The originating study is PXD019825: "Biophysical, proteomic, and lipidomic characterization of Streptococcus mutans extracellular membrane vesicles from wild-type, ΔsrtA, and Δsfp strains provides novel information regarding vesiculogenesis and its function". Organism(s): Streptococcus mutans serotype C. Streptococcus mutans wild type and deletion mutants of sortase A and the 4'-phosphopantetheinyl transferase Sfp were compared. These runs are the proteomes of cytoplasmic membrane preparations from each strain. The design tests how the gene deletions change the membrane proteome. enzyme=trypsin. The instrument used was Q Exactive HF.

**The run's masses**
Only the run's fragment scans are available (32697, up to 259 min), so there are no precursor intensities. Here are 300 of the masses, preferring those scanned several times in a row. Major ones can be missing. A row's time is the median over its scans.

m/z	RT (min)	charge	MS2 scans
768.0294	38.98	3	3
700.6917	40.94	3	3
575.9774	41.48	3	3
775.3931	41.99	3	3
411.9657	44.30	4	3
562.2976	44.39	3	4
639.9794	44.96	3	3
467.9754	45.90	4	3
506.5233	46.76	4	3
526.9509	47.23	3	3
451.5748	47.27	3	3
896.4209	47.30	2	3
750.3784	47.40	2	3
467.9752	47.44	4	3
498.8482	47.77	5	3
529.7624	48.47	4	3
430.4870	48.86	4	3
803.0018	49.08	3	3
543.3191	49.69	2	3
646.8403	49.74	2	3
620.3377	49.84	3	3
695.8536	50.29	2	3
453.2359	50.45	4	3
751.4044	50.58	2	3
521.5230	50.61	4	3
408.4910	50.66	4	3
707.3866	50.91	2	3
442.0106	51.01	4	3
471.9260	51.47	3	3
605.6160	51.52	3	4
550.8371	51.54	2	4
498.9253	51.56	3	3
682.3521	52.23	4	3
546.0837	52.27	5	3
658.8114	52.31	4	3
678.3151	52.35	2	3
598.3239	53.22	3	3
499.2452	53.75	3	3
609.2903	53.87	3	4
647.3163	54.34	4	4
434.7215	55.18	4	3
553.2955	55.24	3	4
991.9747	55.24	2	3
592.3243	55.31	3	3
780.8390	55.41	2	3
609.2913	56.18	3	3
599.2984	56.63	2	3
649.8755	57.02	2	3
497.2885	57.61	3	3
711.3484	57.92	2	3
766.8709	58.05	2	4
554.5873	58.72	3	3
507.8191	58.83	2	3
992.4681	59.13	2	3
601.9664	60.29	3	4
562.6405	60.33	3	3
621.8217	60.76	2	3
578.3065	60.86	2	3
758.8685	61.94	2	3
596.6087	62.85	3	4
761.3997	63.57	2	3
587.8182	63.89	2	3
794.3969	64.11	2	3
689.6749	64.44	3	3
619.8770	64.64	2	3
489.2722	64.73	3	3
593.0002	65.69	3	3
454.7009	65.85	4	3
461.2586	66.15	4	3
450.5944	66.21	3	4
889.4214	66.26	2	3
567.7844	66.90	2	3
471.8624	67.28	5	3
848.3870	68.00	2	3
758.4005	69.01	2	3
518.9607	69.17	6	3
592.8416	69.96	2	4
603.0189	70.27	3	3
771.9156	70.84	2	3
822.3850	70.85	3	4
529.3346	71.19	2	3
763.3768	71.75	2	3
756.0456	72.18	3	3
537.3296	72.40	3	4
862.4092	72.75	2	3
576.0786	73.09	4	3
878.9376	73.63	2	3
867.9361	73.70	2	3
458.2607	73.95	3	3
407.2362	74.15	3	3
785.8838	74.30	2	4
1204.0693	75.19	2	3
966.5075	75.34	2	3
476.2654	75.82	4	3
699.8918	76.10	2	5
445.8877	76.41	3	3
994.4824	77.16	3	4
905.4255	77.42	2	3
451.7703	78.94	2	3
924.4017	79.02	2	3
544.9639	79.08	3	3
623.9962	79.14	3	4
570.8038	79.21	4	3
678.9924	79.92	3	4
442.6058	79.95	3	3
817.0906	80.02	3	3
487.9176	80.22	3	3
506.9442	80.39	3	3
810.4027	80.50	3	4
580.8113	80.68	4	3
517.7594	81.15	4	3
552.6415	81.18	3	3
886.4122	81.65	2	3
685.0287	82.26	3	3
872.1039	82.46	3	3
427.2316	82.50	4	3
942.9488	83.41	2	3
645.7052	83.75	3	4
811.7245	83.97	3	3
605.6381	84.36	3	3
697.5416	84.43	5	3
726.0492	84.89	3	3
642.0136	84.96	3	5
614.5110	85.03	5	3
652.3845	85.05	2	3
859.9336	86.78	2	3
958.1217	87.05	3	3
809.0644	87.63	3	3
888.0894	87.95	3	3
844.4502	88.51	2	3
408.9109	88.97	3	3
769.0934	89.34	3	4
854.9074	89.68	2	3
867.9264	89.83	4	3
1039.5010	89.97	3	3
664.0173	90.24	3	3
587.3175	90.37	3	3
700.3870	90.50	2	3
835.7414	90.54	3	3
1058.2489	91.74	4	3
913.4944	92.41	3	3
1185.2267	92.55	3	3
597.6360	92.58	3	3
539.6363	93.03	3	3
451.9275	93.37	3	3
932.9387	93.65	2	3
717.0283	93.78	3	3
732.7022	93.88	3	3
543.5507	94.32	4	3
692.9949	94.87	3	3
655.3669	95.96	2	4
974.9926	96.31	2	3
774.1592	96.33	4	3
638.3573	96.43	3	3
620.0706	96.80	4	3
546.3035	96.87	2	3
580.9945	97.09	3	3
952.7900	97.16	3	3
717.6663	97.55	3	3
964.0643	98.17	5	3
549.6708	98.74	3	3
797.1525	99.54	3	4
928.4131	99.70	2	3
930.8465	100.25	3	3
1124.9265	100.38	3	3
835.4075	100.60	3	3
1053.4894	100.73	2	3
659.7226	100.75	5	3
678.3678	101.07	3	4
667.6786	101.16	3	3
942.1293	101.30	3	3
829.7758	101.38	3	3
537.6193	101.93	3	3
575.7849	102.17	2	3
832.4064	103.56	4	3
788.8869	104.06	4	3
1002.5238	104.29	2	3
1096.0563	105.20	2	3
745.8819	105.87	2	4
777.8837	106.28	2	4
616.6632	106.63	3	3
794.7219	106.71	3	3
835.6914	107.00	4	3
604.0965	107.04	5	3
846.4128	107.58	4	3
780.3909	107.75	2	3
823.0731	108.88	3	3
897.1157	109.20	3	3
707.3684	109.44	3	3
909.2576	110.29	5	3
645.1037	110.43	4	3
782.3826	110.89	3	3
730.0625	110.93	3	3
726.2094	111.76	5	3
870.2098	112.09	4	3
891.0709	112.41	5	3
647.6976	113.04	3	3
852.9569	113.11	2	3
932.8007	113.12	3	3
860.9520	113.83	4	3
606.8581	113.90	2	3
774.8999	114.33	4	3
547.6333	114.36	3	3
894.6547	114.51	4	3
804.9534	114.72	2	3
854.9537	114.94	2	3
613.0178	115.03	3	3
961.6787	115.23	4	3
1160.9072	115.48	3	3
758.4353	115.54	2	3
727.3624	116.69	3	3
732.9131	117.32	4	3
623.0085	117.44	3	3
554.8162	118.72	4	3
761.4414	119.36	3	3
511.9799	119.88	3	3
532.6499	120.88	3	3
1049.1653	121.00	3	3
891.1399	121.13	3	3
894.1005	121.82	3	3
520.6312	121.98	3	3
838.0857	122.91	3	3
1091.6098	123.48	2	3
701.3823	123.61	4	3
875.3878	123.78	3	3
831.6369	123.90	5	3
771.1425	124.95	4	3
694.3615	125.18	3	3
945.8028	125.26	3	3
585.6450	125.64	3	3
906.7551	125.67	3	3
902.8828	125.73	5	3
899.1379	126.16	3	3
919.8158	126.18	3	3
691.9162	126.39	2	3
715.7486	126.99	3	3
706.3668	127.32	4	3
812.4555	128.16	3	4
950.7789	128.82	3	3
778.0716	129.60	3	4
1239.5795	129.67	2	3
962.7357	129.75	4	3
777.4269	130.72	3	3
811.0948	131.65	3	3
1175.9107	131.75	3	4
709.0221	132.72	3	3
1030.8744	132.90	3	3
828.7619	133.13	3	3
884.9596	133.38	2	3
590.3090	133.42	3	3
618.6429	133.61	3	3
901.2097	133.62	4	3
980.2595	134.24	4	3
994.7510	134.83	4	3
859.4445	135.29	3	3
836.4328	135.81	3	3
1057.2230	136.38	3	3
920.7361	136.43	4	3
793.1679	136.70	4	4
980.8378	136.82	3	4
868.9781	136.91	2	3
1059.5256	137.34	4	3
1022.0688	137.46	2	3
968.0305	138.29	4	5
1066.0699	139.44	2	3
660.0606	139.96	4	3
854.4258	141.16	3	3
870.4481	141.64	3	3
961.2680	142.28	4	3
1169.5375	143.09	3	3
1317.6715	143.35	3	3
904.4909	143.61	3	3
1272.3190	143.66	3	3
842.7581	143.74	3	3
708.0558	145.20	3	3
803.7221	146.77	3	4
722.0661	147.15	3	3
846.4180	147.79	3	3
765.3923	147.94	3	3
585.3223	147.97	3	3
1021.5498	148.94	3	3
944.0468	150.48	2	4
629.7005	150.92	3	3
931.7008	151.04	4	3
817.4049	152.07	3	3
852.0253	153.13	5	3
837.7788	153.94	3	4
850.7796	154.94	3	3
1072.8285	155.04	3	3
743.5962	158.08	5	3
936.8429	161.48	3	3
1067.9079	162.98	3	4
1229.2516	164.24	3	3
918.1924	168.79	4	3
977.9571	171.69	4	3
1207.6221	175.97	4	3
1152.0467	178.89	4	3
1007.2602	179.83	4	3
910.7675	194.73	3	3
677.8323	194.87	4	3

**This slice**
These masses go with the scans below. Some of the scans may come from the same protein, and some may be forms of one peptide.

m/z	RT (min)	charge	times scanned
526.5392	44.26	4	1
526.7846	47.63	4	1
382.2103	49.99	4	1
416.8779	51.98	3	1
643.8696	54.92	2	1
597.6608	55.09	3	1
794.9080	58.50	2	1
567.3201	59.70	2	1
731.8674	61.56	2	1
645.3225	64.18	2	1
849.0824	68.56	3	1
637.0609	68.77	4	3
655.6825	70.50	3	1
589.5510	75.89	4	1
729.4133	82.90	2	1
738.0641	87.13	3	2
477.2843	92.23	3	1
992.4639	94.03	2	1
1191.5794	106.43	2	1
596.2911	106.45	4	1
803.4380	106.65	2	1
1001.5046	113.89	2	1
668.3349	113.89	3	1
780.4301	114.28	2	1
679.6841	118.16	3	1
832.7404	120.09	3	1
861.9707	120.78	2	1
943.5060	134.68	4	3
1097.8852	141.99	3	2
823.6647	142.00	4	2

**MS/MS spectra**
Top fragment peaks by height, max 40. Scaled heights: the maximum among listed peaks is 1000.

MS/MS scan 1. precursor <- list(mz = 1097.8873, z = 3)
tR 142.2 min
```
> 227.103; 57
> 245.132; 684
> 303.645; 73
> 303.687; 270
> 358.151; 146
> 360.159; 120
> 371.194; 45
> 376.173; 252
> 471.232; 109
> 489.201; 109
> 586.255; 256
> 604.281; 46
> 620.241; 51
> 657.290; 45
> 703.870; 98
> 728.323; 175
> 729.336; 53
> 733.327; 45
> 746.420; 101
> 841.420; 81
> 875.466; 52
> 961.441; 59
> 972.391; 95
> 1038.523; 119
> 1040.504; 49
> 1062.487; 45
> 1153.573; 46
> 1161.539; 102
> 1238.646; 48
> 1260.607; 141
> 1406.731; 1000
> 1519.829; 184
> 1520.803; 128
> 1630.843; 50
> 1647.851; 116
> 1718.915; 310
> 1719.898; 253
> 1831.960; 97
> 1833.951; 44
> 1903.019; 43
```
Fragment assignments:
| m/z | ion |
|---|---|
| 746.42 | y6 |
| 875.47 | y7 |
| 1038.52 | y8 |
| 1238.65 | y10 |
| 1406.73 | y12 |
| 703.87 | y12++ |
| 1519.83 | y13 |
| 1647.85 | y14 |
| 1718.92 | y15 |
| 1903.02 | y17 |
| 245.13 | b2 |
| 376.17 | b3 |
| 604.28 | b5 |
| 733.33 | b6 |
| 1630.84 | y14-NH3 |
| 227.10 | EP internal |
| 360.16 | MID internal |
| 371.19 | LDAA internal |
| 489.20 | MIDE internal |
| 586.26 | PEMLD internal |
| 657.29 | PEMLDA internal |
Match: IMMIDEPEMLDAAIAQLPASLYEHYTVVK - confident
Source protein: Sugar-phosphatase (SMU_718c, Q8DV06)

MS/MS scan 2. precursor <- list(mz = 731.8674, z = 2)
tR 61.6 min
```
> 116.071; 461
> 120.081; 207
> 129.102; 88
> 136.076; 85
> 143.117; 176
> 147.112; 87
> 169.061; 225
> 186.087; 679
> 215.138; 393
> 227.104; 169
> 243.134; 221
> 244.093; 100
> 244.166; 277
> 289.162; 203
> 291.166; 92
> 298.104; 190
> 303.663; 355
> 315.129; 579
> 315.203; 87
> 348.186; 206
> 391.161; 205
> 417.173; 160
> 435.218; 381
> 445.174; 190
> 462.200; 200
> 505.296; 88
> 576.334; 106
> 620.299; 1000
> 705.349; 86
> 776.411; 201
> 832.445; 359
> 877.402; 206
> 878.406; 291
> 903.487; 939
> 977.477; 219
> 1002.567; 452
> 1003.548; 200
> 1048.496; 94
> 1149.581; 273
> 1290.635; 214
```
Fragment assignments:
| m/z | ion |
|---|---|
| 147.11 | y1 |
| 505.30 | y5 |
| 576.33 | y6 |
| 776.41 | y8 |
| 243.13 | b2 |
| 129.10 | y1-H2O |
| 215.14 | a2 |
Match: LEEDSLEAAASLSK - probable
Source protein: a variant or close relative of Chaperone protein ClpB (clpB, Q8DTC7)
Apparently also in the isolation window: ANEFVAVLGQSGSGK/2 at m/z 732.38, with b2 186.09, y3 291.17, b3 315.13, y4 348.19, y5 435.22, b4 462.20, y7 620.30, y9 832.45, y10 903.49

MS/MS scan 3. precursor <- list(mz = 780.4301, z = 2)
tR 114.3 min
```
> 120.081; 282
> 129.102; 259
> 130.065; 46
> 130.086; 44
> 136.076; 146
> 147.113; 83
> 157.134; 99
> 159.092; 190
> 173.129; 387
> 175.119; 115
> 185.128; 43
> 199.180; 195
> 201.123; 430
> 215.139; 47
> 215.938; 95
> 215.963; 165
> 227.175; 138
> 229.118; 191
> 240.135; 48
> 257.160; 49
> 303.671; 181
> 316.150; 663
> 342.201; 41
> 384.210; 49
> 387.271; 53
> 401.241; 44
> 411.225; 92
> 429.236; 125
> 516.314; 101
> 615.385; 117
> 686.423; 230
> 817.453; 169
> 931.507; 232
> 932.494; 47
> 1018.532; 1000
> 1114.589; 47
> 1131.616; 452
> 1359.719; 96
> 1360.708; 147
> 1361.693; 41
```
Fragment assignments:
| m/z | ion |
|---|---|
| 175.12 | y1 |
| 387.27 | y3 |
| 516.31 | y4 |
| 615.39 | y5 |
| 686.42 | y6 |
| 817.45 | y7 |
| 931.51 | y8 |
| 1018.53 | y9 |
| 1131.62 | y10 |
| 1359.72 | y12 |
| 201.12 | b2 |
| 316.15 | b3 |
| 429.24 | b4 |
| 257.16 | y2-NH3 |
| 1114.59 | y10-NH3 |
| 411.23 | b4-H2O |
| 173.13 | a2 |
| 401.24 | a4 |
| 199.18 | LL-CO internal |
| 227.18 | LL internal |
| 229.12 | LN[+0.9840] internal |
| 342.20 | LN[+0.9840]L internal |
Match: SLN[+0.9840]LLSNMAVEIVR - confident
Source protein: DNA primase (dnaG, Q8DUS6)

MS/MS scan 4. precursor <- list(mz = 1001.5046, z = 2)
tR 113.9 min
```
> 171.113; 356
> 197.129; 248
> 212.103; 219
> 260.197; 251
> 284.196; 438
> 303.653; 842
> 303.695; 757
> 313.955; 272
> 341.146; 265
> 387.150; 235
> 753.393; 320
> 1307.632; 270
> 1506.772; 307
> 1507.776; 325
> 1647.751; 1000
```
Fragment assignments:
| m/z | ion |
|---|---|
| 260.20 | y2 |
| 753.39 | y6 |
| 1307.63 | y10 |
| 171.11 | b2 |
| 284.20 | b3 |
| 212.10 | PN internal |
| 341.15 | PNE internal |
Match: IGLAPNEYDYLYQAMLK - probable
Source protein: DNA primase (dnaG, Q8DUS6)

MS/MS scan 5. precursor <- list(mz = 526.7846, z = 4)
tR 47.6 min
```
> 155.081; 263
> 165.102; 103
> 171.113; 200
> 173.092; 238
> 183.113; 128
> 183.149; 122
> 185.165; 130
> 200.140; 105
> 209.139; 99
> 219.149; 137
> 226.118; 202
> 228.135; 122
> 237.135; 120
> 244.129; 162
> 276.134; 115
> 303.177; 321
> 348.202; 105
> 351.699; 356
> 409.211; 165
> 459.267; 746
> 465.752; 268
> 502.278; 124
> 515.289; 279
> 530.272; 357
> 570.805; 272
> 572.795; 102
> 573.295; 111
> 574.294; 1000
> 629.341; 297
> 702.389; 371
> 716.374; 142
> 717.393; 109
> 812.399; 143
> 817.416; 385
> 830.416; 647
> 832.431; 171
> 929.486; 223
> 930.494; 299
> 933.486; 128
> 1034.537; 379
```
Fragment assignments:
| m/z | ion |
|---|---|
| 303.18 | y3 |
| 459.27 | y5 |
| 574.29 | y6 |
| 702.39 | y7 |
| 351.70 | y7++ |
| 817.42 | y8 |
| 409.21 | y8++ |
| 930.49 | y9 |
| 465.75 | y9++ |
| 515.29 | y10++ |
| 570.81 | y11-NH3++ |
| 530.27 | b5-H2O |
| 629.34 | b6-H2O |
| 716.37 | b7-H2O |
| 830.42 | b8-H2O |
| 929.49 | b9-H2O |
| 173.09 | a2 |
| 171.11 | VA internal |
| 200.14 | VQ-CO internal |
| 209.14 | HV-CO internal |
| 228.14 | VQ internal |
| 237.14 | HV internal |
| 244.13 | DK internal |
| 348.20 | PIH internal |
Match: EAPIHVSNVQVLDKN[+0.9840]GVAGR - probable
Source protein: Large ribosomal subunit protein uL24 (rplX, Q8DS24)

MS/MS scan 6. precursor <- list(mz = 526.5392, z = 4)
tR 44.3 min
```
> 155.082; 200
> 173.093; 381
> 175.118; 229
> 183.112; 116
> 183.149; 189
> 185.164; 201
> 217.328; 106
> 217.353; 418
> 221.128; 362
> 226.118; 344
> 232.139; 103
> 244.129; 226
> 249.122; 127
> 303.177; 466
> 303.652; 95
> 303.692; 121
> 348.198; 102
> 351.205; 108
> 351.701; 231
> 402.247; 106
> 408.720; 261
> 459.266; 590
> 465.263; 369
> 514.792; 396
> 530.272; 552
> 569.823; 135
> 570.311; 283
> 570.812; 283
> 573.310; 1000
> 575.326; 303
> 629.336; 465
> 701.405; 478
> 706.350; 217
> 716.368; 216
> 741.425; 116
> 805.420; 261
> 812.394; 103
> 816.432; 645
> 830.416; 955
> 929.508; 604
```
Compared with scan 5, the neutral mass is about 0.98 Da lighter. The peaks in common include that scan's y3 and y5. Shifted by that mass, divided by the ion's charge: scan 5's y6 to 573.31, y7 to 701.41, y7++ to 351.21, y8 to 816.43, y8++ to 408.72.
Fragment assignments:
| m/z | ion |
|---|---|
| 175.12 | y1 |
| 232.14 | y2 |
| 303.18 | y3 |
| 402.25 | y4 |
| 459.27 | y5 |
| 573.31 | y6 |
| 701.41 | y7 |
| 351.21 | y7++ |
| 816.43 | y8 |
| 408.72 | y8++ |
| 929.51 | y9 |
| 465.26 | y9++ |
| 514.79 | y10++ |
| 569.82 | y11-H2O++ |
| 570.31 | y11-NH3++ |
| 530.27 | b5-H2O |
| 629.34 | b6-H2O |
| 716.37 | b7-H2O |
| 830.42 | b8-H2O |
| 173.09 | a2 |
| 244.13 | DK internal |
| 570.81 | y11-NH3++ isotope |
Match: EAPIHVSNVQVLDKNGVAGR - confident
Source protein: Large ribosomal subunit protein uL24 (rplX, Q8DS24)

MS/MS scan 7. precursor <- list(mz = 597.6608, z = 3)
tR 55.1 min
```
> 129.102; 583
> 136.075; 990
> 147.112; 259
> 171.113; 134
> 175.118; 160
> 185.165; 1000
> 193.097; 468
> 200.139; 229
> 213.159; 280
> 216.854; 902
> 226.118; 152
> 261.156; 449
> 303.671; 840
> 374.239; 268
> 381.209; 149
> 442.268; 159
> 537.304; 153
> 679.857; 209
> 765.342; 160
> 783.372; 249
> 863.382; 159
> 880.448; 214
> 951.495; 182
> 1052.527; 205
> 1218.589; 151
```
Fragment assignments:
| m/z | ion |
|---|---|
| 147.11 | y1 |
| 261.16 | y2 |
| 374.24 | y3 |
| 537.30 | y4 |
| 880.45 | y7 |
| 951.50 | y8 |
| 1052.53 | y9 |
| 213.16 | b2 |
| 442.27 | b5 |
| 129.10 | y1-H2O |
| 185.17 | a2 |
| 136.08 | imm Y |
Match: VIAASPSITAQNTYINK - confident
Source protein: DNA primase (dnaG, Q8DUS6)

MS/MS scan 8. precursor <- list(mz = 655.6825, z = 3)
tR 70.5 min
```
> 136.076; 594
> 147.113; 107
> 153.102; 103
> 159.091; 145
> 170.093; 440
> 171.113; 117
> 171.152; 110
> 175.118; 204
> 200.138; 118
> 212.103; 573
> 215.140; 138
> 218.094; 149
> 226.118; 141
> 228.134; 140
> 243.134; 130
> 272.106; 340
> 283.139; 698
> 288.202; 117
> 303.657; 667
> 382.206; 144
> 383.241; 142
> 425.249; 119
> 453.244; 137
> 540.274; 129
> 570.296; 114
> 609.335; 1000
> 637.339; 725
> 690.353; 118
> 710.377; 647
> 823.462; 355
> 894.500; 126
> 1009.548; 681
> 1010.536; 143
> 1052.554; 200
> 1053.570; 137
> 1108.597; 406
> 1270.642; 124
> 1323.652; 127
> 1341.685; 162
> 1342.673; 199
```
Fragment assignments:
| m/z | ion |
|---|---|
| 147.11 | y1 |
| 383.24 | y3 |
| 609.34 | y5 |
| 710.38 | y6 |
| 823.46 | y7 |
| 894.50 | y8 |
| 1052.55 | y10 |
| 1270.64 | y12 |
| 1341.69 | y13 |
| 453.24 | b5 |
| 1323.65 | y13-H2O |
| 425.25 | a5 |
| 283.14 | PNA internal |
| 382.21 | GIPN internal |
| 540.27 | PNAVAS internal |
Match: AGIPNAVASMGTALTPEHVK via the M+1 peak - confident
Source protein: DNA primase (dnaG, Q8DUS6)

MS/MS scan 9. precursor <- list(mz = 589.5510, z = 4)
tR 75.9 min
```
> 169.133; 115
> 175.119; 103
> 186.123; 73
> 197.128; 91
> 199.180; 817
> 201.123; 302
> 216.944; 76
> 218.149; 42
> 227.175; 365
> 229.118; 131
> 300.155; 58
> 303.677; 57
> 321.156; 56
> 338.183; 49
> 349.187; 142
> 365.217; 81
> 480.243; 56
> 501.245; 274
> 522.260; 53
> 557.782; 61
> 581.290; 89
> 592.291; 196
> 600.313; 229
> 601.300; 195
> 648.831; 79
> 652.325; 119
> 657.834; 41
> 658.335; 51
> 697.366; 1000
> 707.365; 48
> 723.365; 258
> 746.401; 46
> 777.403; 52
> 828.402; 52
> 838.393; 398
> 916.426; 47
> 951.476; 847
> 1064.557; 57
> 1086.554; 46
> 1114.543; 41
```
Fragment assignments:
| m/z | ion |
|---|---|
| 175.12 | y1 |
| 338.18 | y2 |
| 501.25 | y3 |
| 600.31 | y4 |
| 697.37 | y5 |
| 349.19 | y5++ |
| 828.40 | y6 |
| 229.12 | b2 |
| 777.40 | b7 |
| 522.26 | b9++ |
| 1114.54 | b10 |
| 557.78 | b10++ |
| 601.30 | b11++ |
| 657.83 | b12++ |
| 707.37 | b13++ |
| 321.16 | y2-NH3 |
| 592.29 | b11-H2O++ |
| 648.83 | b12-H2O++ |
| 201.12 | a2 |
| 1086.55 | a10 |
| 169.13 | PV-CO internal |
| 186.12 | GK internal |
| 197.13 | PV internal |
| 658.34 | b12++ isotope |
Match: DIGKYTVHEASLVNMPVYYR - confident
Source protein: Sugar-phosphatase (SMU_718c, Q8DV06)
Apparently also in the isolation window: LILDAATDFAK/2 at m/z 589.33, with y2 218.15, b2 227.18, y3 365.22, y4 480.24, y5 581.29, y6 652.33, y7 723.37, y8 838.39, y9 951.48, y10 1064.56

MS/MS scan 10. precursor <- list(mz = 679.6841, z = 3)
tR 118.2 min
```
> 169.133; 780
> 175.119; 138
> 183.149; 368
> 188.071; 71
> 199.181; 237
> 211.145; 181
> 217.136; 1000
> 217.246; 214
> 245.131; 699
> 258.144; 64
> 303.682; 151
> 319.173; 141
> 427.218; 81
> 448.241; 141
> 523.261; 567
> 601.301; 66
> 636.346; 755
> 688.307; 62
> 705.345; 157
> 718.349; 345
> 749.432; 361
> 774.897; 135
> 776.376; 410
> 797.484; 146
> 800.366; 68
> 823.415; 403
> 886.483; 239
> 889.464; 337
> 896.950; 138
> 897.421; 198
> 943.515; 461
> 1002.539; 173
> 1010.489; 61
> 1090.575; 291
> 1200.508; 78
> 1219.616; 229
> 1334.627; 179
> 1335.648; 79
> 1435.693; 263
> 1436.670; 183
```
Fragment assignments:
| m/z | ion |
|---|---|
| 175.12 | y1 |
| 319.17 | y3 |
| 523.26 | y5 |
| 636.35 | y6 |
| 749.43 | y7 |
| 886.48 | y8 |
| 943.52 | y9 |
| 1090.58 | y10 |
| 1219.62 | y11 |
| 1334.63 | y12 |
| 1435.69 | y13 |
| 718.35 | y13++ |
| 774.90 | y14++ |
| 823.42 | y15++ |
| 896.95 | y16++ |
| 245.13 | b2 |
| 601.30 | y11-H2O++ |
| 217.14 | a2 |
| 183.15 | PL-CO internal |
| 211.15 | PL internal |
| 427.22 | PLTD internal |
Match: IMFPLTDEFGHIIGFSGR - probable
Source protein: DNA primase (dnaG, Q8DUS6)
Apparently also in the isolation window: LGYFDEMKESLSQSVILAQETAEK/4 at m/z 679.84, with y4 448.24, y7 776.38, y8 889.46, y9 1002.54

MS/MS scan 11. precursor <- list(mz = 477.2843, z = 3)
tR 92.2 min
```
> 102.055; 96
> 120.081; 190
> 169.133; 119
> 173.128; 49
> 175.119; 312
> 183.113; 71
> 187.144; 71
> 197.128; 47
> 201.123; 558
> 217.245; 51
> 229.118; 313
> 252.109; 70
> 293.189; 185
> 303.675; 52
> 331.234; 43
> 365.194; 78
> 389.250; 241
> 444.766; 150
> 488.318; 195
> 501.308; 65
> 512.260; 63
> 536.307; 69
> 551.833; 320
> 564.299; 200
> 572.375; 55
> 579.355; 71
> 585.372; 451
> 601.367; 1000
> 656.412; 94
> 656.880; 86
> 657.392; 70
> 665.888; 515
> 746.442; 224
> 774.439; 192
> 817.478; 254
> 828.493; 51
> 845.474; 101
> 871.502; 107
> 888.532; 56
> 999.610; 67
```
Fragment assignments: none made
Match: unknown

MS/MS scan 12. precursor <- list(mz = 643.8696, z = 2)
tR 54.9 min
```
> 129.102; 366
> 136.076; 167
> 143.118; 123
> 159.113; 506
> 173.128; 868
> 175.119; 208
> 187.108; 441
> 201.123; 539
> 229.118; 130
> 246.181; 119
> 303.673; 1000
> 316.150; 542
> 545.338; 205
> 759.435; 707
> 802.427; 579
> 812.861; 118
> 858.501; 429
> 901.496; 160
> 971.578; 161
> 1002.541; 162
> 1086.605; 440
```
Fragment assignments:
| m/z | ion |
|---|---|
| 175.12 | y1 |
| 545.34 | y4 |
| 759.44 | y6 |
| 858.50 | y7 |
| 971.58 | y8 |
| 1086.61 | y9 |
| 201.12 | b2 |
| 316.15 | b3 |
| 173.13 | a2 |
| 229.12 | ID internal |
Match: SIDLVVDKIER - confident
Source protein: Ribosome hibernation promoting factor (raiA, A0AAX1K1E3)

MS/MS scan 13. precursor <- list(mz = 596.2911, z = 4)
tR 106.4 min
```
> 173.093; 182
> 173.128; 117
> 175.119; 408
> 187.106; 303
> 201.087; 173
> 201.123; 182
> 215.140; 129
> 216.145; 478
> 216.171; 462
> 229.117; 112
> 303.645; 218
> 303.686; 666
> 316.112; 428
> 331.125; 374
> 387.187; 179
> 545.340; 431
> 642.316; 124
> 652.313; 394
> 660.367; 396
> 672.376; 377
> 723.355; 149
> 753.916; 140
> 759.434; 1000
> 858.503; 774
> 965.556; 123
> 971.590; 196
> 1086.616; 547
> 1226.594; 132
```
Compared with scan 12, the neutral mass is about 1095.41 Da heavier. Recurring here: scan 12's y1, y4, y6, y7, y8 and y9.
Fragment assignments:
| m/z | ion |
|---|---|
| 175.12 | y1 |
| 545.34 | y4 |
| 660.37 | y5 |
| 759.43 | y6 |
| 858.50 | y7 |
| 971.59 | y8 |
| 1086.62 | y9 |
| 672.38 | y12++ |
| 753.92 | y13++ |
| 201.09 | b2 |
| 316.11 | b3 |
| 173.09 | a2 |
| 173.13 | SI-CO internal |
| 187.11 | VS internal |
| 201.12 | SI internal |
| 229.12 | ID internal |
| 331.13 | SQD internal |
Match: AEDVSQDMYGSIDLVVDKIER - confident
Source protein: Ribosome hibernation promoting factor (raiA, A0AAX1K1E3)

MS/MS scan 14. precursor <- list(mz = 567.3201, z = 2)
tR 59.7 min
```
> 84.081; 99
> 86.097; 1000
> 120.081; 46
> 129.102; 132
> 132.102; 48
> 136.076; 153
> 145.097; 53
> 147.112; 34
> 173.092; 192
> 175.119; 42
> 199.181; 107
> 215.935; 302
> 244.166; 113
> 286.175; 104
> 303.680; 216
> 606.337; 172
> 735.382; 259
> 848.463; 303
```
Fragment assignments:
| m/z | ion |
|---|---|
| 175.12 | y1 |
| 606.34 | y5 |
| 735.38 | y6 |
| 848.46 | y7 |
| 173.09 | b2 |
| 286.18 | b3 |
| 145.10 | a2 |
| 86.10 | imm L/I |
| 120.08 | imm F |
Match: TAIIEGFVQR - confident
Source protein: Chaperone protein ClpB (clpB, Q8DTC7)

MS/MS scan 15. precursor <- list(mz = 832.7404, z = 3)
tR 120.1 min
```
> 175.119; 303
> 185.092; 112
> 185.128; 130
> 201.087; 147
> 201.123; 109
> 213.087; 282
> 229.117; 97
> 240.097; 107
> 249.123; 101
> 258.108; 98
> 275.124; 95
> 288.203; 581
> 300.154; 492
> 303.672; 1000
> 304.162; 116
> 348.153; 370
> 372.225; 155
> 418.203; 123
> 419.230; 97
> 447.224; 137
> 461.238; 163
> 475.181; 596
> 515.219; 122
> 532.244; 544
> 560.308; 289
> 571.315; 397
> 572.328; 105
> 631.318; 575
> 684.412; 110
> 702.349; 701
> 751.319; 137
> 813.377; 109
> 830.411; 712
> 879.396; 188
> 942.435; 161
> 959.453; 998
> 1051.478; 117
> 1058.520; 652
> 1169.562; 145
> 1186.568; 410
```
Fragment assignments:
| m/z | ion |
|---|---|
| 175.12 | y1 |
| 304.16 | y2 |
| 418.20 | y3 |
| 532.24 | y4 |
| 631.32 | y5 |
| 702.35 | y6 |
| 830.41 | y7 |
| 959.45 | y8 |
| 1058.52 | y9 |
| 1186.57 | y10 |
| 300.15 | b3 |
| 447.22 | b4 |
| 560.31 | b5 |
| 515.22 | y4-NH3 |
| 813.38 | y7-NH3 |
| 942.44 | y8-NH3 |
| 1169.56 | y10-NH3 |
| 419.23 | a4 |
| 185.09 | PD-CO internal |
| 201.09 | AE internal |
| 201.12 | VE-CO internal |
| 213.09 | PD internal |
| 229.12 | VE internal |
| 240.10 | EQ-H2O internal |
| 258.11 | EQ internal |
| 348.15 | AEF internal |
| 461.24 | AEFL internal |
| 475.18 | PDFD internal |
Match: VAEFLPDFDYLQVEQAVNNER - confident
Source protein: DNA primase (dnaG, Q8DUS6)

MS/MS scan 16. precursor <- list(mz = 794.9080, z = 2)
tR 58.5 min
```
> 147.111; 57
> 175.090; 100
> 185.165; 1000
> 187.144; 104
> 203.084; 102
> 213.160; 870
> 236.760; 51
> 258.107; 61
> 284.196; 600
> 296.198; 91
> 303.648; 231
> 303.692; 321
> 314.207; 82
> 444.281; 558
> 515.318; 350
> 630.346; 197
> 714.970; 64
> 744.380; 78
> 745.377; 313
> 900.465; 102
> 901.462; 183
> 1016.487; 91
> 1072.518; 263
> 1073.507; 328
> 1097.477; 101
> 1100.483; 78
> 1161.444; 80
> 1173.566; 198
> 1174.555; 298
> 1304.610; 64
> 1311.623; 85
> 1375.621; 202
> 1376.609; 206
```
Fragment assignments:
| m/z | ion |
|---|---|
| 147.11 | y1 |
| 444.28 | y4 |
| 515.32 | y5 |
| 630.35 | y6 |
| 744.38 | y7 |
| 900.47 | y9 |
| 1072.52 | y11 |
| 1173.57 | y12 |
| 1304.61 | y13 |
| 213.16 | b2 |
| 284.20 | b3 |
| 1073.51 | b11 |
| 185.17 | a2 |
| 175.09 | AM-CO internal |
| 203.08 | AM internal |
| 745.38 | y7 isotope |
| 901.46 | y9 isotope |
Match: IVAMTGDGVNDAPSLK via the M+1 peak - probable
Source protein: P-type Ca(2+) transporter (SMU_723, Q8DV01)

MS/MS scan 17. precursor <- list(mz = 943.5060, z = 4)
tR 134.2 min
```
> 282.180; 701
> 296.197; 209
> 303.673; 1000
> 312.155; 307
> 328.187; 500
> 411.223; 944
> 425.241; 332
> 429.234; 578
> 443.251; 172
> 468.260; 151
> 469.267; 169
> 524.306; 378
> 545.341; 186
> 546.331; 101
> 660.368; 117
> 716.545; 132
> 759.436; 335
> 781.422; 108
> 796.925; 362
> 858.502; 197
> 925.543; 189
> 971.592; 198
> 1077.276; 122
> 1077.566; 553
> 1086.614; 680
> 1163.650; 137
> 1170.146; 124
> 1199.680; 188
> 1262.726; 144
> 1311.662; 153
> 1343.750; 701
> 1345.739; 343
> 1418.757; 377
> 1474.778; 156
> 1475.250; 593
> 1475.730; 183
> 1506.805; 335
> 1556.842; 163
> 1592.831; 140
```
Against scan 13, the neutral mass is about 1388.86 Da heavier. Recurring here: scan 13's y4, y5, y6, y7, y8 and y9.
Fragment assignments:
| m/z | ion |
|---|---|
| 545.34 | y4 |
| 660.37 | y5 |
| 759.44 | y6 |
| 858.50 | y7 |
| 971.59 | y8 |
| 1086.61 | y9 |
| 1343.75 | y12 |
| 1506.81 | y13 |
| 328.19 | b3 |
| 429.23 | b4 |
| 411.22 | b4-H2O |
| 524.31 | b5-H2O |
| 282.18 | PLA internal |
| 443.25 | EVTI internal |
Match: VEVTIPLAPVTLRAEDVSQDMYGSIDLVVDKIER - probable
Source protein: Ribosome hibernation promoting factor (raiA, A0AAX1K1E3)

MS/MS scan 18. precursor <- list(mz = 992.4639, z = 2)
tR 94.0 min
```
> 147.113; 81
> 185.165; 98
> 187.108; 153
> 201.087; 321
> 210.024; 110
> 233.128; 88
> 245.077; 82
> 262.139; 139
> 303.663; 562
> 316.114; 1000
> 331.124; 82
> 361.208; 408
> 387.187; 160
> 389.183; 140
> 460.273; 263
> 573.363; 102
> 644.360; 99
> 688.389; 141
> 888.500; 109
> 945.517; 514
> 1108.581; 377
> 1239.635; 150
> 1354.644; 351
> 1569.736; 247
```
Relative to scan 13, the neutral mass is about 398.22 Da lighter. The peaks in common include that scan's b2 and b3. Moved by the same mass: scan 13's y4 to 147.11 (y1 here), y5 to 262.14 (y2 here), y6 to 361.21 (y3 here), y7 to 460.27 (y4 here), y8 to 573.36 (y5 here).
Fragment assignments:
| m/z | ion |
|---|---|
| 147.11 | y1 |
| 262.14 | y2 |
| 361.21 | y3 |
| 460.27 | y4 |
| 573.36 | y5 |
| 688.39 | y6 |
| 888.50 | y8 |
| 945.52 | y9 |
| 1108.58 | y10 |
| 1239.64 | y11 |
| 1354.64 | y12 |
| 1569.74 | y14 |
| 201.09 | b2 |
| 316.11 | b3 |
| 187.11 | VS internal |
| 245.08 | ED internal |
| 331.12 | SQD internal |
Match: AEDVSQDMYGSIDLVVDK - confident
Source protein: Ribosome hibernation promoting factor (raiA, A0AAX1K1E3)

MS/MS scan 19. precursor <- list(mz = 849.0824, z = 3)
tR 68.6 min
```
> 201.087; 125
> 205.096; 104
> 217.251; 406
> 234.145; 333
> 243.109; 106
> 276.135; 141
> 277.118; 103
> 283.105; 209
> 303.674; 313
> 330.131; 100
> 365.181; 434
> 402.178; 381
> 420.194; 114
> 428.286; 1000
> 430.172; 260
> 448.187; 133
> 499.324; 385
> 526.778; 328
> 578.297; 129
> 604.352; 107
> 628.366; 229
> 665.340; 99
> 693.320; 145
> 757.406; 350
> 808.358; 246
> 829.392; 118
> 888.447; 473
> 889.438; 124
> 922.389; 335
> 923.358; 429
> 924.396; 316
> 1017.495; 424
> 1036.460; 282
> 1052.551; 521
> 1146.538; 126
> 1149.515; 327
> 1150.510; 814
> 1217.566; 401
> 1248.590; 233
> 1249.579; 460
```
Fragment assignments:
| m/z | ion |
|---|---|
| 428.29 | y4 |
| 499.32 | y5 |
| 628.37 | y6 |
| 757.41 | y7 |
| 888.45 | y8 |
| 1017.50 | y9 |
| 1146.54 | y10 |
| 1217.57 | y11 |
| 604.35 | b6 |
| 1052.55 | b10 |
| 526.78 | b10++ |
| 829.39 | b15++ |
| 330.13 | EAE internal |
Match: KPAAHVFTAEFEAEEMEEAPAIK - probable
Source protein: Ribosome hibernation promoting factor (raiA, A0AAX1K1E3)

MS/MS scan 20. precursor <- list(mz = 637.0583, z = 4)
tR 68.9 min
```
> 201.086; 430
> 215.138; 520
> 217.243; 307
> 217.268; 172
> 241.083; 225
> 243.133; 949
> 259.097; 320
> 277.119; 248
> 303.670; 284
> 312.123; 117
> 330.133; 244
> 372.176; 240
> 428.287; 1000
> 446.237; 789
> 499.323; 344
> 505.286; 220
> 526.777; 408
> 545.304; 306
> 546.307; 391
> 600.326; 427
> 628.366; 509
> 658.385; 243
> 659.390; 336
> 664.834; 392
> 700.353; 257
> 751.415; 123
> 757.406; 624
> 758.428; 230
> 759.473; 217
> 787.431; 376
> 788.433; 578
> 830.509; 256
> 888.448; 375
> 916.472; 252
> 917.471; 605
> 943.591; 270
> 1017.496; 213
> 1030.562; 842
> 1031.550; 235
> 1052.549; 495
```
Same neutral mass as scan 19, in a different charge state and at about the same time. Recurring here: scan 19's b10, b10++, y4, y5, y6, y7, y8 and y9.
Fragment assignments:
| m/z | ion |
|---|---|
| 428.29 | y4 |
| 499.32 | y5 |
| 628.37 | y6 |
| 757.41 | y7 |
| 888.45 | y8 |
| 1017.50 | y9 |
| 505.29 | b5 |
| 1052.55 | b10 |
| 526.78 | b10++ |
| 664.83 | b12++ |
| 700.35 | b13++ |
Match: KPAAHVFTAEFEAEEMEEAPAIK - probable
Source protein: Ribosome hibernation promoting factor (raiA, A0AAX1K1E3)

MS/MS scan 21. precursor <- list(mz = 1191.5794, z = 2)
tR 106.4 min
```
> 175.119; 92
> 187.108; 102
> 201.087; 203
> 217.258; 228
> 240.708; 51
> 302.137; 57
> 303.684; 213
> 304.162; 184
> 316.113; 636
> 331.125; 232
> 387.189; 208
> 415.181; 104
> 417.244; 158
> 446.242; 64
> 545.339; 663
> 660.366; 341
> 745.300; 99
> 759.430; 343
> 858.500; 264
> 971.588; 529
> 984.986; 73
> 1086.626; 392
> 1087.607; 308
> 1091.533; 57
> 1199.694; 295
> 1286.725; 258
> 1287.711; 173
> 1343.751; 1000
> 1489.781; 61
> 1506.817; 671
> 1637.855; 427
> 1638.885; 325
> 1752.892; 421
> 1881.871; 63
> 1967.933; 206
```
Same neutral mass as scan 13, at another charge and at about the same time. Shared peaks include scan 13's b3, y1, y4, y5, y6, y7, y8 and y9.
Fragment assignments:
| m/z | ion |
|---|---|
| 175.12 | y1 |
| 304.16 | y2 |
| 417.24 | y3 |
| 545.34 | y4 |
| 660.37 | y5 |
| 759.43 | y6 |
| 858.50 | y7 |
| 971.59 | y8 |
| 1086.63 | y9 |
| 1199.69 | y10 |
| 1286.73 | y11 |
| 1343.75 | y12 |
| 1506.82 | y13 |
| 1637.86 | y14 |
| 1752.89 | y15 |
| 1091.53 | y19++ |
| 201.09 | b2 |
| 316.11 | b3 |
| 415.18 | b4 |
| 745.30 | b7 |
| 1489.78 | y13-NH3 |
| 387.19 | a4 |
| 187.11 | VS internal |
| 331.13 | SQD internal |
Match: AEDVSQDMYGSIDLVVDKIER - confident
Source protein: Ribosome hibernation promoting factor (raiA, A0AAX1K1E3)

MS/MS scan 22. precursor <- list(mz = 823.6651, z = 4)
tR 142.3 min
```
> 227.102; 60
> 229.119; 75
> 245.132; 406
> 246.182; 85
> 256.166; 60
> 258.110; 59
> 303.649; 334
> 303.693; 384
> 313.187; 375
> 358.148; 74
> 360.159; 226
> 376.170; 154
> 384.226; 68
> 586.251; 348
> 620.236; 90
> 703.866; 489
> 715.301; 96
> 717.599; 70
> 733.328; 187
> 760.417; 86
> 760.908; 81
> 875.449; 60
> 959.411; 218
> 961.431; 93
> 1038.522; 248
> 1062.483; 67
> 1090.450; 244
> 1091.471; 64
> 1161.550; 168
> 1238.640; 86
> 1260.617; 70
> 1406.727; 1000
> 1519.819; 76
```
Same neutral mass as scan 1, in a different charge state and at about the same time. Recurring here: that scan's b3, b6, y7, y8, y10, y12, y12++ and y13.
Fragment assignments:
| m/z | ion |
|---|---|
| 246.18 | y2 |
| 875.45 | y7 |
| 1038.52 | y8 |
| 1238.64 | y10 |
| 1406.73 | y12 |
| 703.87 | y12++ |
| 1519.82 | y13 |
| 760.42 | y13++ |
| 245.13 | b2 |
| 376.17 | b3 |
| 733.33 | b6 |
| 959.41 | b8 |
| 1090.45 | b9 |
| 227.10 | EP internal |
| 229.12 | ID internal |
| 256.17 | AAI internal |
| 313.19 | IAQ internal |
| 360.16 | MID internal |
| 384.23 | AIAQ internal |
| 586.25 | PEMLD internal |
Match: IMMIDEPEMLDAAIAQLPASLYEHYTVVK - probable
Source protein: Sugar-phosphatase (SMU_718c, Q8DV06)

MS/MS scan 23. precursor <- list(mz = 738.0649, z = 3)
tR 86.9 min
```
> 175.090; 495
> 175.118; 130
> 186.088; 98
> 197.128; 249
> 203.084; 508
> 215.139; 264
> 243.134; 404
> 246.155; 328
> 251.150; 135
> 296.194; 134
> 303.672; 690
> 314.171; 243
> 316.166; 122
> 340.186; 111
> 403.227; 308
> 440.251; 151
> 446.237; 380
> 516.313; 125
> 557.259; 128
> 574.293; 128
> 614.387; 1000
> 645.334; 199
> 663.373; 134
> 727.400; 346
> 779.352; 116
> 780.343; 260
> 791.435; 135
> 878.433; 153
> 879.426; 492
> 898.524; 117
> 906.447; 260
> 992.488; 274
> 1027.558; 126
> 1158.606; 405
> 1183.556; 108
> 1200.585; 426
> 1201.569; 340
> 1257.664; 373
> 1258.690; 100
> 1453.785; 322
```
Fragment assignments:
| m/z | ion |
|---|---|
| 614.39 | y5 |
| 898.52 | y8 |
| 1027.56 | y9 |
| 1158.61 | y10 |
| 1257.66 | y11 |
| 1453.79 | y13 |
| 727.40 | y13++ |
| 203.08 | b2 |
| 316.17 | b3 |
| 175.09 | a2 |
| 296.19 | PVV internal |
| 340.19 | IPE internal |
Match: AMLEAVGSPVVMENGIPELKK - probable
Source protein: Sugar-phosphatase (SMU_718c, Q8DV06)

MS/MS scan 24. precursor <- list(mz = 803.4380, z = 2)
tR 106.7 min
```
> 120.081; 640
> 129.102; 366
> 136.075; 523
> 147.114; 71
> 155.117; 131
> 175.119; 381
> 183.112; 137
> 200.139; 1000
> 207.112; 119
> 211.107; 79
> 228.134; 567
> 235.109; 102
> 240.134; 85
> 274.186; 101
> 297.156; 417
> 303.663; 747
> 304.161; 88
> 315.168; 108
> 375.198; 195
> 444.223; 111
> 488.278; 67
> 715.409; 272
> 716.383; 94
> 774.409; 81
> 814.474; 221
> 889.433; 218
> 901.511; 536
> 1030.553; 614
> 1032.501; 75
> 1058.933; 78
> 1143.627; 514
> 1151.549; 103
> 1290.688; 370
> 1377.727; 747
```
Fragment assignments:
| m/z | ion |
|---|---|
| 175.12 | y1 |
| 304.16 | y2 |
| 375.20 | y3 |
| 488.28 | y4 |
| 715.41 | y6 |
| 814.47 | y7 |
| 901.51 | y8 |
| 1030.55 | y9 |
| 1143.63 | y10 |
| 1290.69 | y11 |
| 1377.73 | y12 |
| 228.13 | b2 |
| 315.17 | b3 |
| 211.11 | b2-NH3 |
| 297.16 | b3-H2O |
| 444.22 | b4-H2O |
| 200.14 | a2 |
| 207.11 | SF-CO internal |
| 235.11 | SF internal |
| 120.08 | imm F |
Match: NISFLESVQVLAER via the M+1 peak - confident
Source protein: DNA primase (dnaG, Q8DUS6)

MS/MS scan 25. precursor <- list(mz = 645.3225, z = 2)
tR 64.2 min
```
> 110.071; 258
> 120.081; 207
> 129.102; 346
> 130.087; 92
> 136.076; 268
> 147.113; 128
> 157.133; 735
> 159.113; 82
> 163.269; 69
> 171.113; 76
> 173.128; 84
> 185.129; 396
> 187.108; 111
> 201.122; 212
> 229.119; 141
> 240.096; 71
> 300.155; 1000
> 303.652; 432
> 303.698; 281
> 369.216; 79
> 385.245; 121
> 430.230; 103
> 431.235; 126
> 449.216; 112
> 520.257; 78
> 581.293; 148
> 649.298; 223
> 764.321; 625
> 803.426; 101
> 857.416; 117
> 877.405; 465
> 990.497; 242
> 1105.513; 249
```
Fragment assignments:
| m/z | ion |
|---|---|
| 147.11 | y1 |
| 449.22 | y4 |
| 520.26 | y5 |
| 649.30 | y6 |
| 764.32 | y7 |
| 877.41 | y8 |
| 990.50 | y9 |
| 1105.51 | y10 |
| 185.13 | b2 |
| 300.16 | b3 |
| 129.10 | y1-H2O |
| 130.09 | y1-NH3 |
| 201.12 | y2-NH3 |
| 157.13 | a2 |
| 229.12 | LD internal |
Match: ALDLIDEAC[+57.0215]AAK - confident
Source protein: Chaperone protein ClpB (clpB, Q8DTC7)

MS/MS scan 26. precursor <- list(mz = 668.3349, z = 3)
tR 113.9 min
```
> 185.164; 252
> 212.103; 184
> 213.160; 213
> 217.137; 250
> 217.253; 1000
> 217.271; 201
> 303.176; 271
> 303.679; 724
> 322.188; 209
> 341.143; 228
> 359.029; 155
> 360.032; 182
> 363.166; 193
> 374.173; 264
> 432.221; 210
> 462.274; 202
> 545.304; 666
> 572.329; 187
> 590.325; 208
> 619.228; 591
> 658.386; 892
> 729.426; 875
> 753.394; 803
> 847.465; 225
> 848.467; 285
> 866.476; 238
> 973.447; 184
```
Fragment assignments:
| m/z | ion |
|---|---|
| 462.27 | y4 |
| 590.33 | y5 |
| 753.39 | y6 |
| 866.48 | y7 |
| 973.45 | b9 |
Match: IGLAPNEYDYLYQAMLK via the M+1 peak - possible; alternatively IGLAPN[+0.9840]EYDYLYQAMLK - unlikely
Either deamidation, or the instrument picked a heavier isotope.
Source protein: DNA primase (dnaG, Q8DUS6)

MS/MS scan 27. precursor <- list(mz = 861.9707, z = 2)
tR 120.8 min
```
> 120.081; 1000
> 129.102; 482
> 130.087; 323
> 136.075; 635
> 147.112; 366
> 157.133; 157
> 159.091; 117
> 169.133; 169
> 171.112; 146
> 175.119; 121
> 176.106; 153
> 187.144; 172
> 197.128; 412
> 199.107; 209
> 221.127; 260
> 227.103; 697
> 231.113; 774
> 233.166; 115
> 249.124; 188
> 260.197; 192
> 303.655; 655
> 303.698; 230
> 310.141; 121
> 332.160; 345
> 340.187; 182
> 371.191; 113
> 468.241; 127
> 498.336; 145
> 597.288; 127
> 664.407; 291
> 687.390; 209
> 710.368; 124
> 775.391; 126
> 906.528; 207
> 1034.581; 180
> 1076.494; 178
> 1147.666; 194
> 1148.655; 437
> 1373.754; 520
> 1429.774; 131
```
Fragment assignments:
| m/z | ion |
|---|---|
| 147.11 | y1 |
| 260.20 | y2 |
| 664.41 | y5 |
| 906.53 | y7 |
| 1034.58 | y8 |
| 1147.67 | y9 |
| 1373.75 | y11 |
| 687.39 | y11++ |
| 249.12 | b2 |
| 129.10 | y1-H2O |
| 130.09 | y1-NH3 |
| 231.11 | b2-H2O |
| 332.16 | b3-H2O |
| 221.13 | a2 |
| 171.11 | TP-CO internal |
| 199.11 | TP internal |
| 227.10 | PE internal |
| 340.19 | PEL internal |
| 371.19 | ELQ internal |
| 468.24 | PELQ internal |
| 597.29 | PELQE internal |
| 710.37 | PELQEL internal |
| 120.08 | imm F |
| 136.08 | imm Y |
Match: FTTPELQELYQILK - confident
Source protein: DNA primase (dnaG, Q8DUS6)

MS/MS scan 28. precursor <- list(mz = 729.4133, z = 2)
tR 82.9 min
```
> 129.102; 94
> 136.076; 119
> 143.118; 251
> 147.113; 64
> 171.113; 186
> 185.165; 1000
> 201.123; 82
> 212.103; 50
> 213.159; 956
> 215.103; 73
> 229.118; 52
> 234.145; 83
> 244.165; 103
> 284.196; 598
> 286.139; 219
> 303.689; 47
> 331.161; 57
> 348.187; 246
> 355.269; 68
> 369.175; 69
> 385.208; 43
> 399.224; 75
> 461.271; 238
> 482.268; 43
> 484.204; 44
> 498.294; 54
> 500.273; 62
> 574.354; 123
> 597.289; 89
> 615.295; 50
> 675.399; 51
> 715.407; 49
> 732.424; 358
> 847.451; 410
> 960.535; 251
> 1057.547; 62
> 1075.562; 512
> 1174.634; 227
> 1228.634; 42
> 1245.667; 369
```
Fragment assignments:
| m/z | ion |
|---|---|
| 147.11 | y1 |
| 234.15 | y2 |
| 348.19 | y3 |
| 461.27 | y4 |
| 574.35 | y5 |
| 675.40 | y6 |
| 732.42 | y7 |
| 847.45 | y8 |
| 960.54 | y9 |
| 1075.56 | y10 |
| 1174.63 | y11 |
| 1245.67 | y12 |
| 213.16 | b2 |
| 284.20 | b3 |
| 498.29 | b5 |
| 129.10 | y1-H2O |
| 331.16 | y3-NH3 |
| 1057.55 | y10-H2O |
| 1228.63 | y12-NH3 |
| 185.17 | a2 |
| 143.12 | VA-CO internal |
| 171.11 | VA internal |
| 201.12 | DI-CO internal |
| 215.10 | VD internal |
| 229.12 | DI internal |
| 286.14 | AVD internal |
| 385.21 | VAVD internal |
| 399.22 | AVDI internal |
Match: LVAVDIDGTLLNSK - confident
Source protein: Sugar-phosphatase (SMU_718c, Q8DV06)

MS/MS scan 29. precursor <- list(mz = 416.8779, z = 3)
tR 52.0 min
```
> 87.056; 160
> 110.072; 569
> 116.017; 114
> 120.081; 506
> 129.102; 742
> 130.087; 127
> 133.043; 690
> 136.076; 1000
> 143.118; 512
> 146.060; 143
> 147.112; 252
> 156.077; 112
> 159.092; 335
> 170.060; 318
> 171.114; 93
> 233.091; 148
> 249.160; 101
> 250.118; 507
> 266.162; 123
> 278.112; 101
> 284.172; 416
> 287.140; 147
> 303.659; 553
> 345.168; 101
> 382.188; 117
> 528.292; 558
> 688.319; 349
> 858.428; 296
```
Fragment assignments:
| m/z | ion |
|---|---|
| 147.11 | y1 |
| 284.17 | y2 |
| 528.29 | y4 |
| 688.32 | y5 |
| 858.43 | y7 |
| 278.11 | b2 |
| 129.10 | y1-H2O |
| 130.09 | y1-NH3 |
| 266.16 | y2-H2O |
| 87.06 | a1 |
| 250.12 | a2 |
| 143.12 | LG-CO internal |
| 171.11 | LG internal |
| 382.19 | PFH internal |
| 110.07 | imm H |
| 120.08 | imm F |
| 133.04 | imm C(cam) |
| 136.08 | imm Y |
Match: NYLGLC[+57.0215]PFHK - confident
Source protein: DNA primase (dnaG, Q8DUS6)

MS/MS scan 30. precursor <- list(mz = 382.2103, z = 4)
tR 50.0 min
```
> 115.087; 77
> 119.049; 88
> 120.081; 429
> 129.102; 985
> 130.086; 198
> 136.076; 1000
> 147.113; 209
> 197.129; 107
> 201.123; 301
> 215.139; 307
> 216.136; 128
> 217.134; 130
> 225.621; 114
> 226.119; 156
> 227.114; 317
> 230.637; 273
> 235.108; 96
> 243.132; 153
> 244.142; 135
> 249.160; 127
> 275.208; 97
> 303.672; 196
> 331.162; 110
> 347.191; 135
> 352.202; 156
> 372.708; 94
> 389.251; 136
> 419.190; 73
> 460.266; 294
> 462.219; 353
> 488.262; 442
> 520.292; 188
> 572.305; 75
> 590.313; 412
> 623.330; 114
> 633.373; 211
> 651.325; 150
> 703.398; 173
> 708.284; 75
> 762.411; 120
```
Fragment assignments:
| m/z | ion |
|---|---|
| 147.11 | y1 |
| 275.21 | y2 |
| 389.25 | y3 |
| 520.29 | y4 |
| 633.37 | y5 |
| 762.41 | y6 |
| 244.14 | b2 |
| 488.26 | b4 |
| 651.33 | b5 |
| 129.10 | y1-H2O |
| 130.09 | y1-NH3 |
| 372.71 | y6-H2O++ |
| 227.11 | b2-NH3 |
| 460.27 | a4 |
| 623.33 | a5 |
| 120.08 | imm F |
| 136.08 | imm Y |
Match: SRPFYLEIMNKK - confident
Source protein: Sugar-phosphatase (SMU_718c, Q8DV06)

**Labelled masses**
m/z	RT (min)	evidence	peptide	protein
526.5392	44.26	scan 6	EAPIHVSNVQVLDKNGVAGR	rplX
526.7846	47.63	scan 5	EAPIHVSNVQVLDKN[+0.9840]GVAGR	rplX
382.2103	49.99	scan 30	SRPFYLEIMNKK	Sugar-phosphatase (Q8DV06)
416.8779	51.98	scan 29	NYLGLC[+57.0215]PFHK	dnaG
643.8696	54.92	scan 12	SIDLVVDKIER	raiA
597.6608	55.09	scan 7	VIAASPSITAQNTYINK	dnaG
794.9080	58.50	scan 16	IVAMTGDGVNDAPSLK via the M+1 peak	P-type Ca(2+) transporter (Q8DV01)
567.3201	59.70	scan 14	TAIIEGFVQR	clpB
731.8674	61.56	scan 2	LEEDSLEAAASLSK	a variant or close relative of clpB
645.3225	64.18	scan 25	ALDLIDEAC[+57.0215]AAK	clpB
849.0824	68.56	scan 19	KPAAHVFTAEFEAEEMEEAPAIK	raiA
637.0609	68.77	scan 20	KPAAHVFTAEFEAEEMEEAPAIK	raiA
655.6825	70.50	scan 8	AGIPNAVASMGTALTPEHVK via the M+1 peak	dnaG
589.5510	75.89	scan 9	DIGKYTVHEASLVNMPVYYR	Sugar-phosphatase (Q8DV06)
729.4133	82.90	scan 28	LVAVDIDGTLLNSK	Sugar-phosphatase (Q8DV06)
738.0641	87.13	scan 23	AMLEAVGSPVVMENGIPELKK	Sugar-phosphatase (Q8DV06)
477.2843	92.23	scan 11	not assigned	-
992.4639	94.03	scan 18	AEDVSQDMYGSIDLVVDK	raiA
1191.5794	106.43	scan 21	AEDVSQDMYGSIDLVVDKIER	raiA
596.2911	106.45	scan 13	AEDVSQDMYGSIDLVVDKIER	raiA
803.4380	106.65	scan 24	NISFLESVQVLAER via the M+1 peak	dnaG
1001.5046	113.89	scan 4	IGLAPNEYDYLYQAMLK	dnaG
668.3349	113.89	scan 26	IGLAPNEYDYLYQAMLK via the M+1 peak (uncertain)	dnaG
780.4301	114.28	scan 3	SLN[+0.9840]LLSNMAVEIVR	dnaG
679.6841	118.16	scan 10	IMFPLTDEFGHIIGFSGR	dnaG
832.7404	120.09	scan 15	VAEFLPDFDYLQVEQAVNNER	dnaG
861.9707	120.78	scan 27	FTTPELQELYQILK	dnaG
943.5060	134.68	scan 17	VEVTIPLAPVTLRAEDVSQDMYGSIDLVVDKIER	raiA
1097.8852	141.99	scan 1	IMMIDEPEMLDAAIAQLPASLYEHYTVVK	Sugar-phosphatase (Q8DV06)
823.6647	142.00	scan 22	IMMIDEPEMLDAAIAQLPASLYEHYTVVK	Sugar-phosphatase (Q8DV06)

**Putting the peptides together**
- Scans 1, 9, 22, 23, 28 and 30: 5 peptides of Sugar-phosphatase (SMU_718c, Q8DV06). These scans cover residues 5-18, 121-140, 153-193 and 225-245 of its 269 residues.
- Scans 2, 14 and 25: 3 peptides of Chaperone protein ClpB (clpB, Q8DTC7) or of its close relatives.
- Scans 3, 4, 7, 8, 10, 15, 24, 26, 27 and 29: 9 peptides of DNA primase (dnaG, Q8DUS6). These scans cover residues 33-42, 77-90, 156-172, 201-218, 278-297, 323-336, 395-432 and 491-504 of its 592 residues.
- Scans 12, 13, 17, 18, 19, 20 and 21: 5 peptides of Ribosome hibernation promoting factor (raiA, A0AAX1K1E3). These scans cover residues 54-87 and 104-126 of its 182 residues.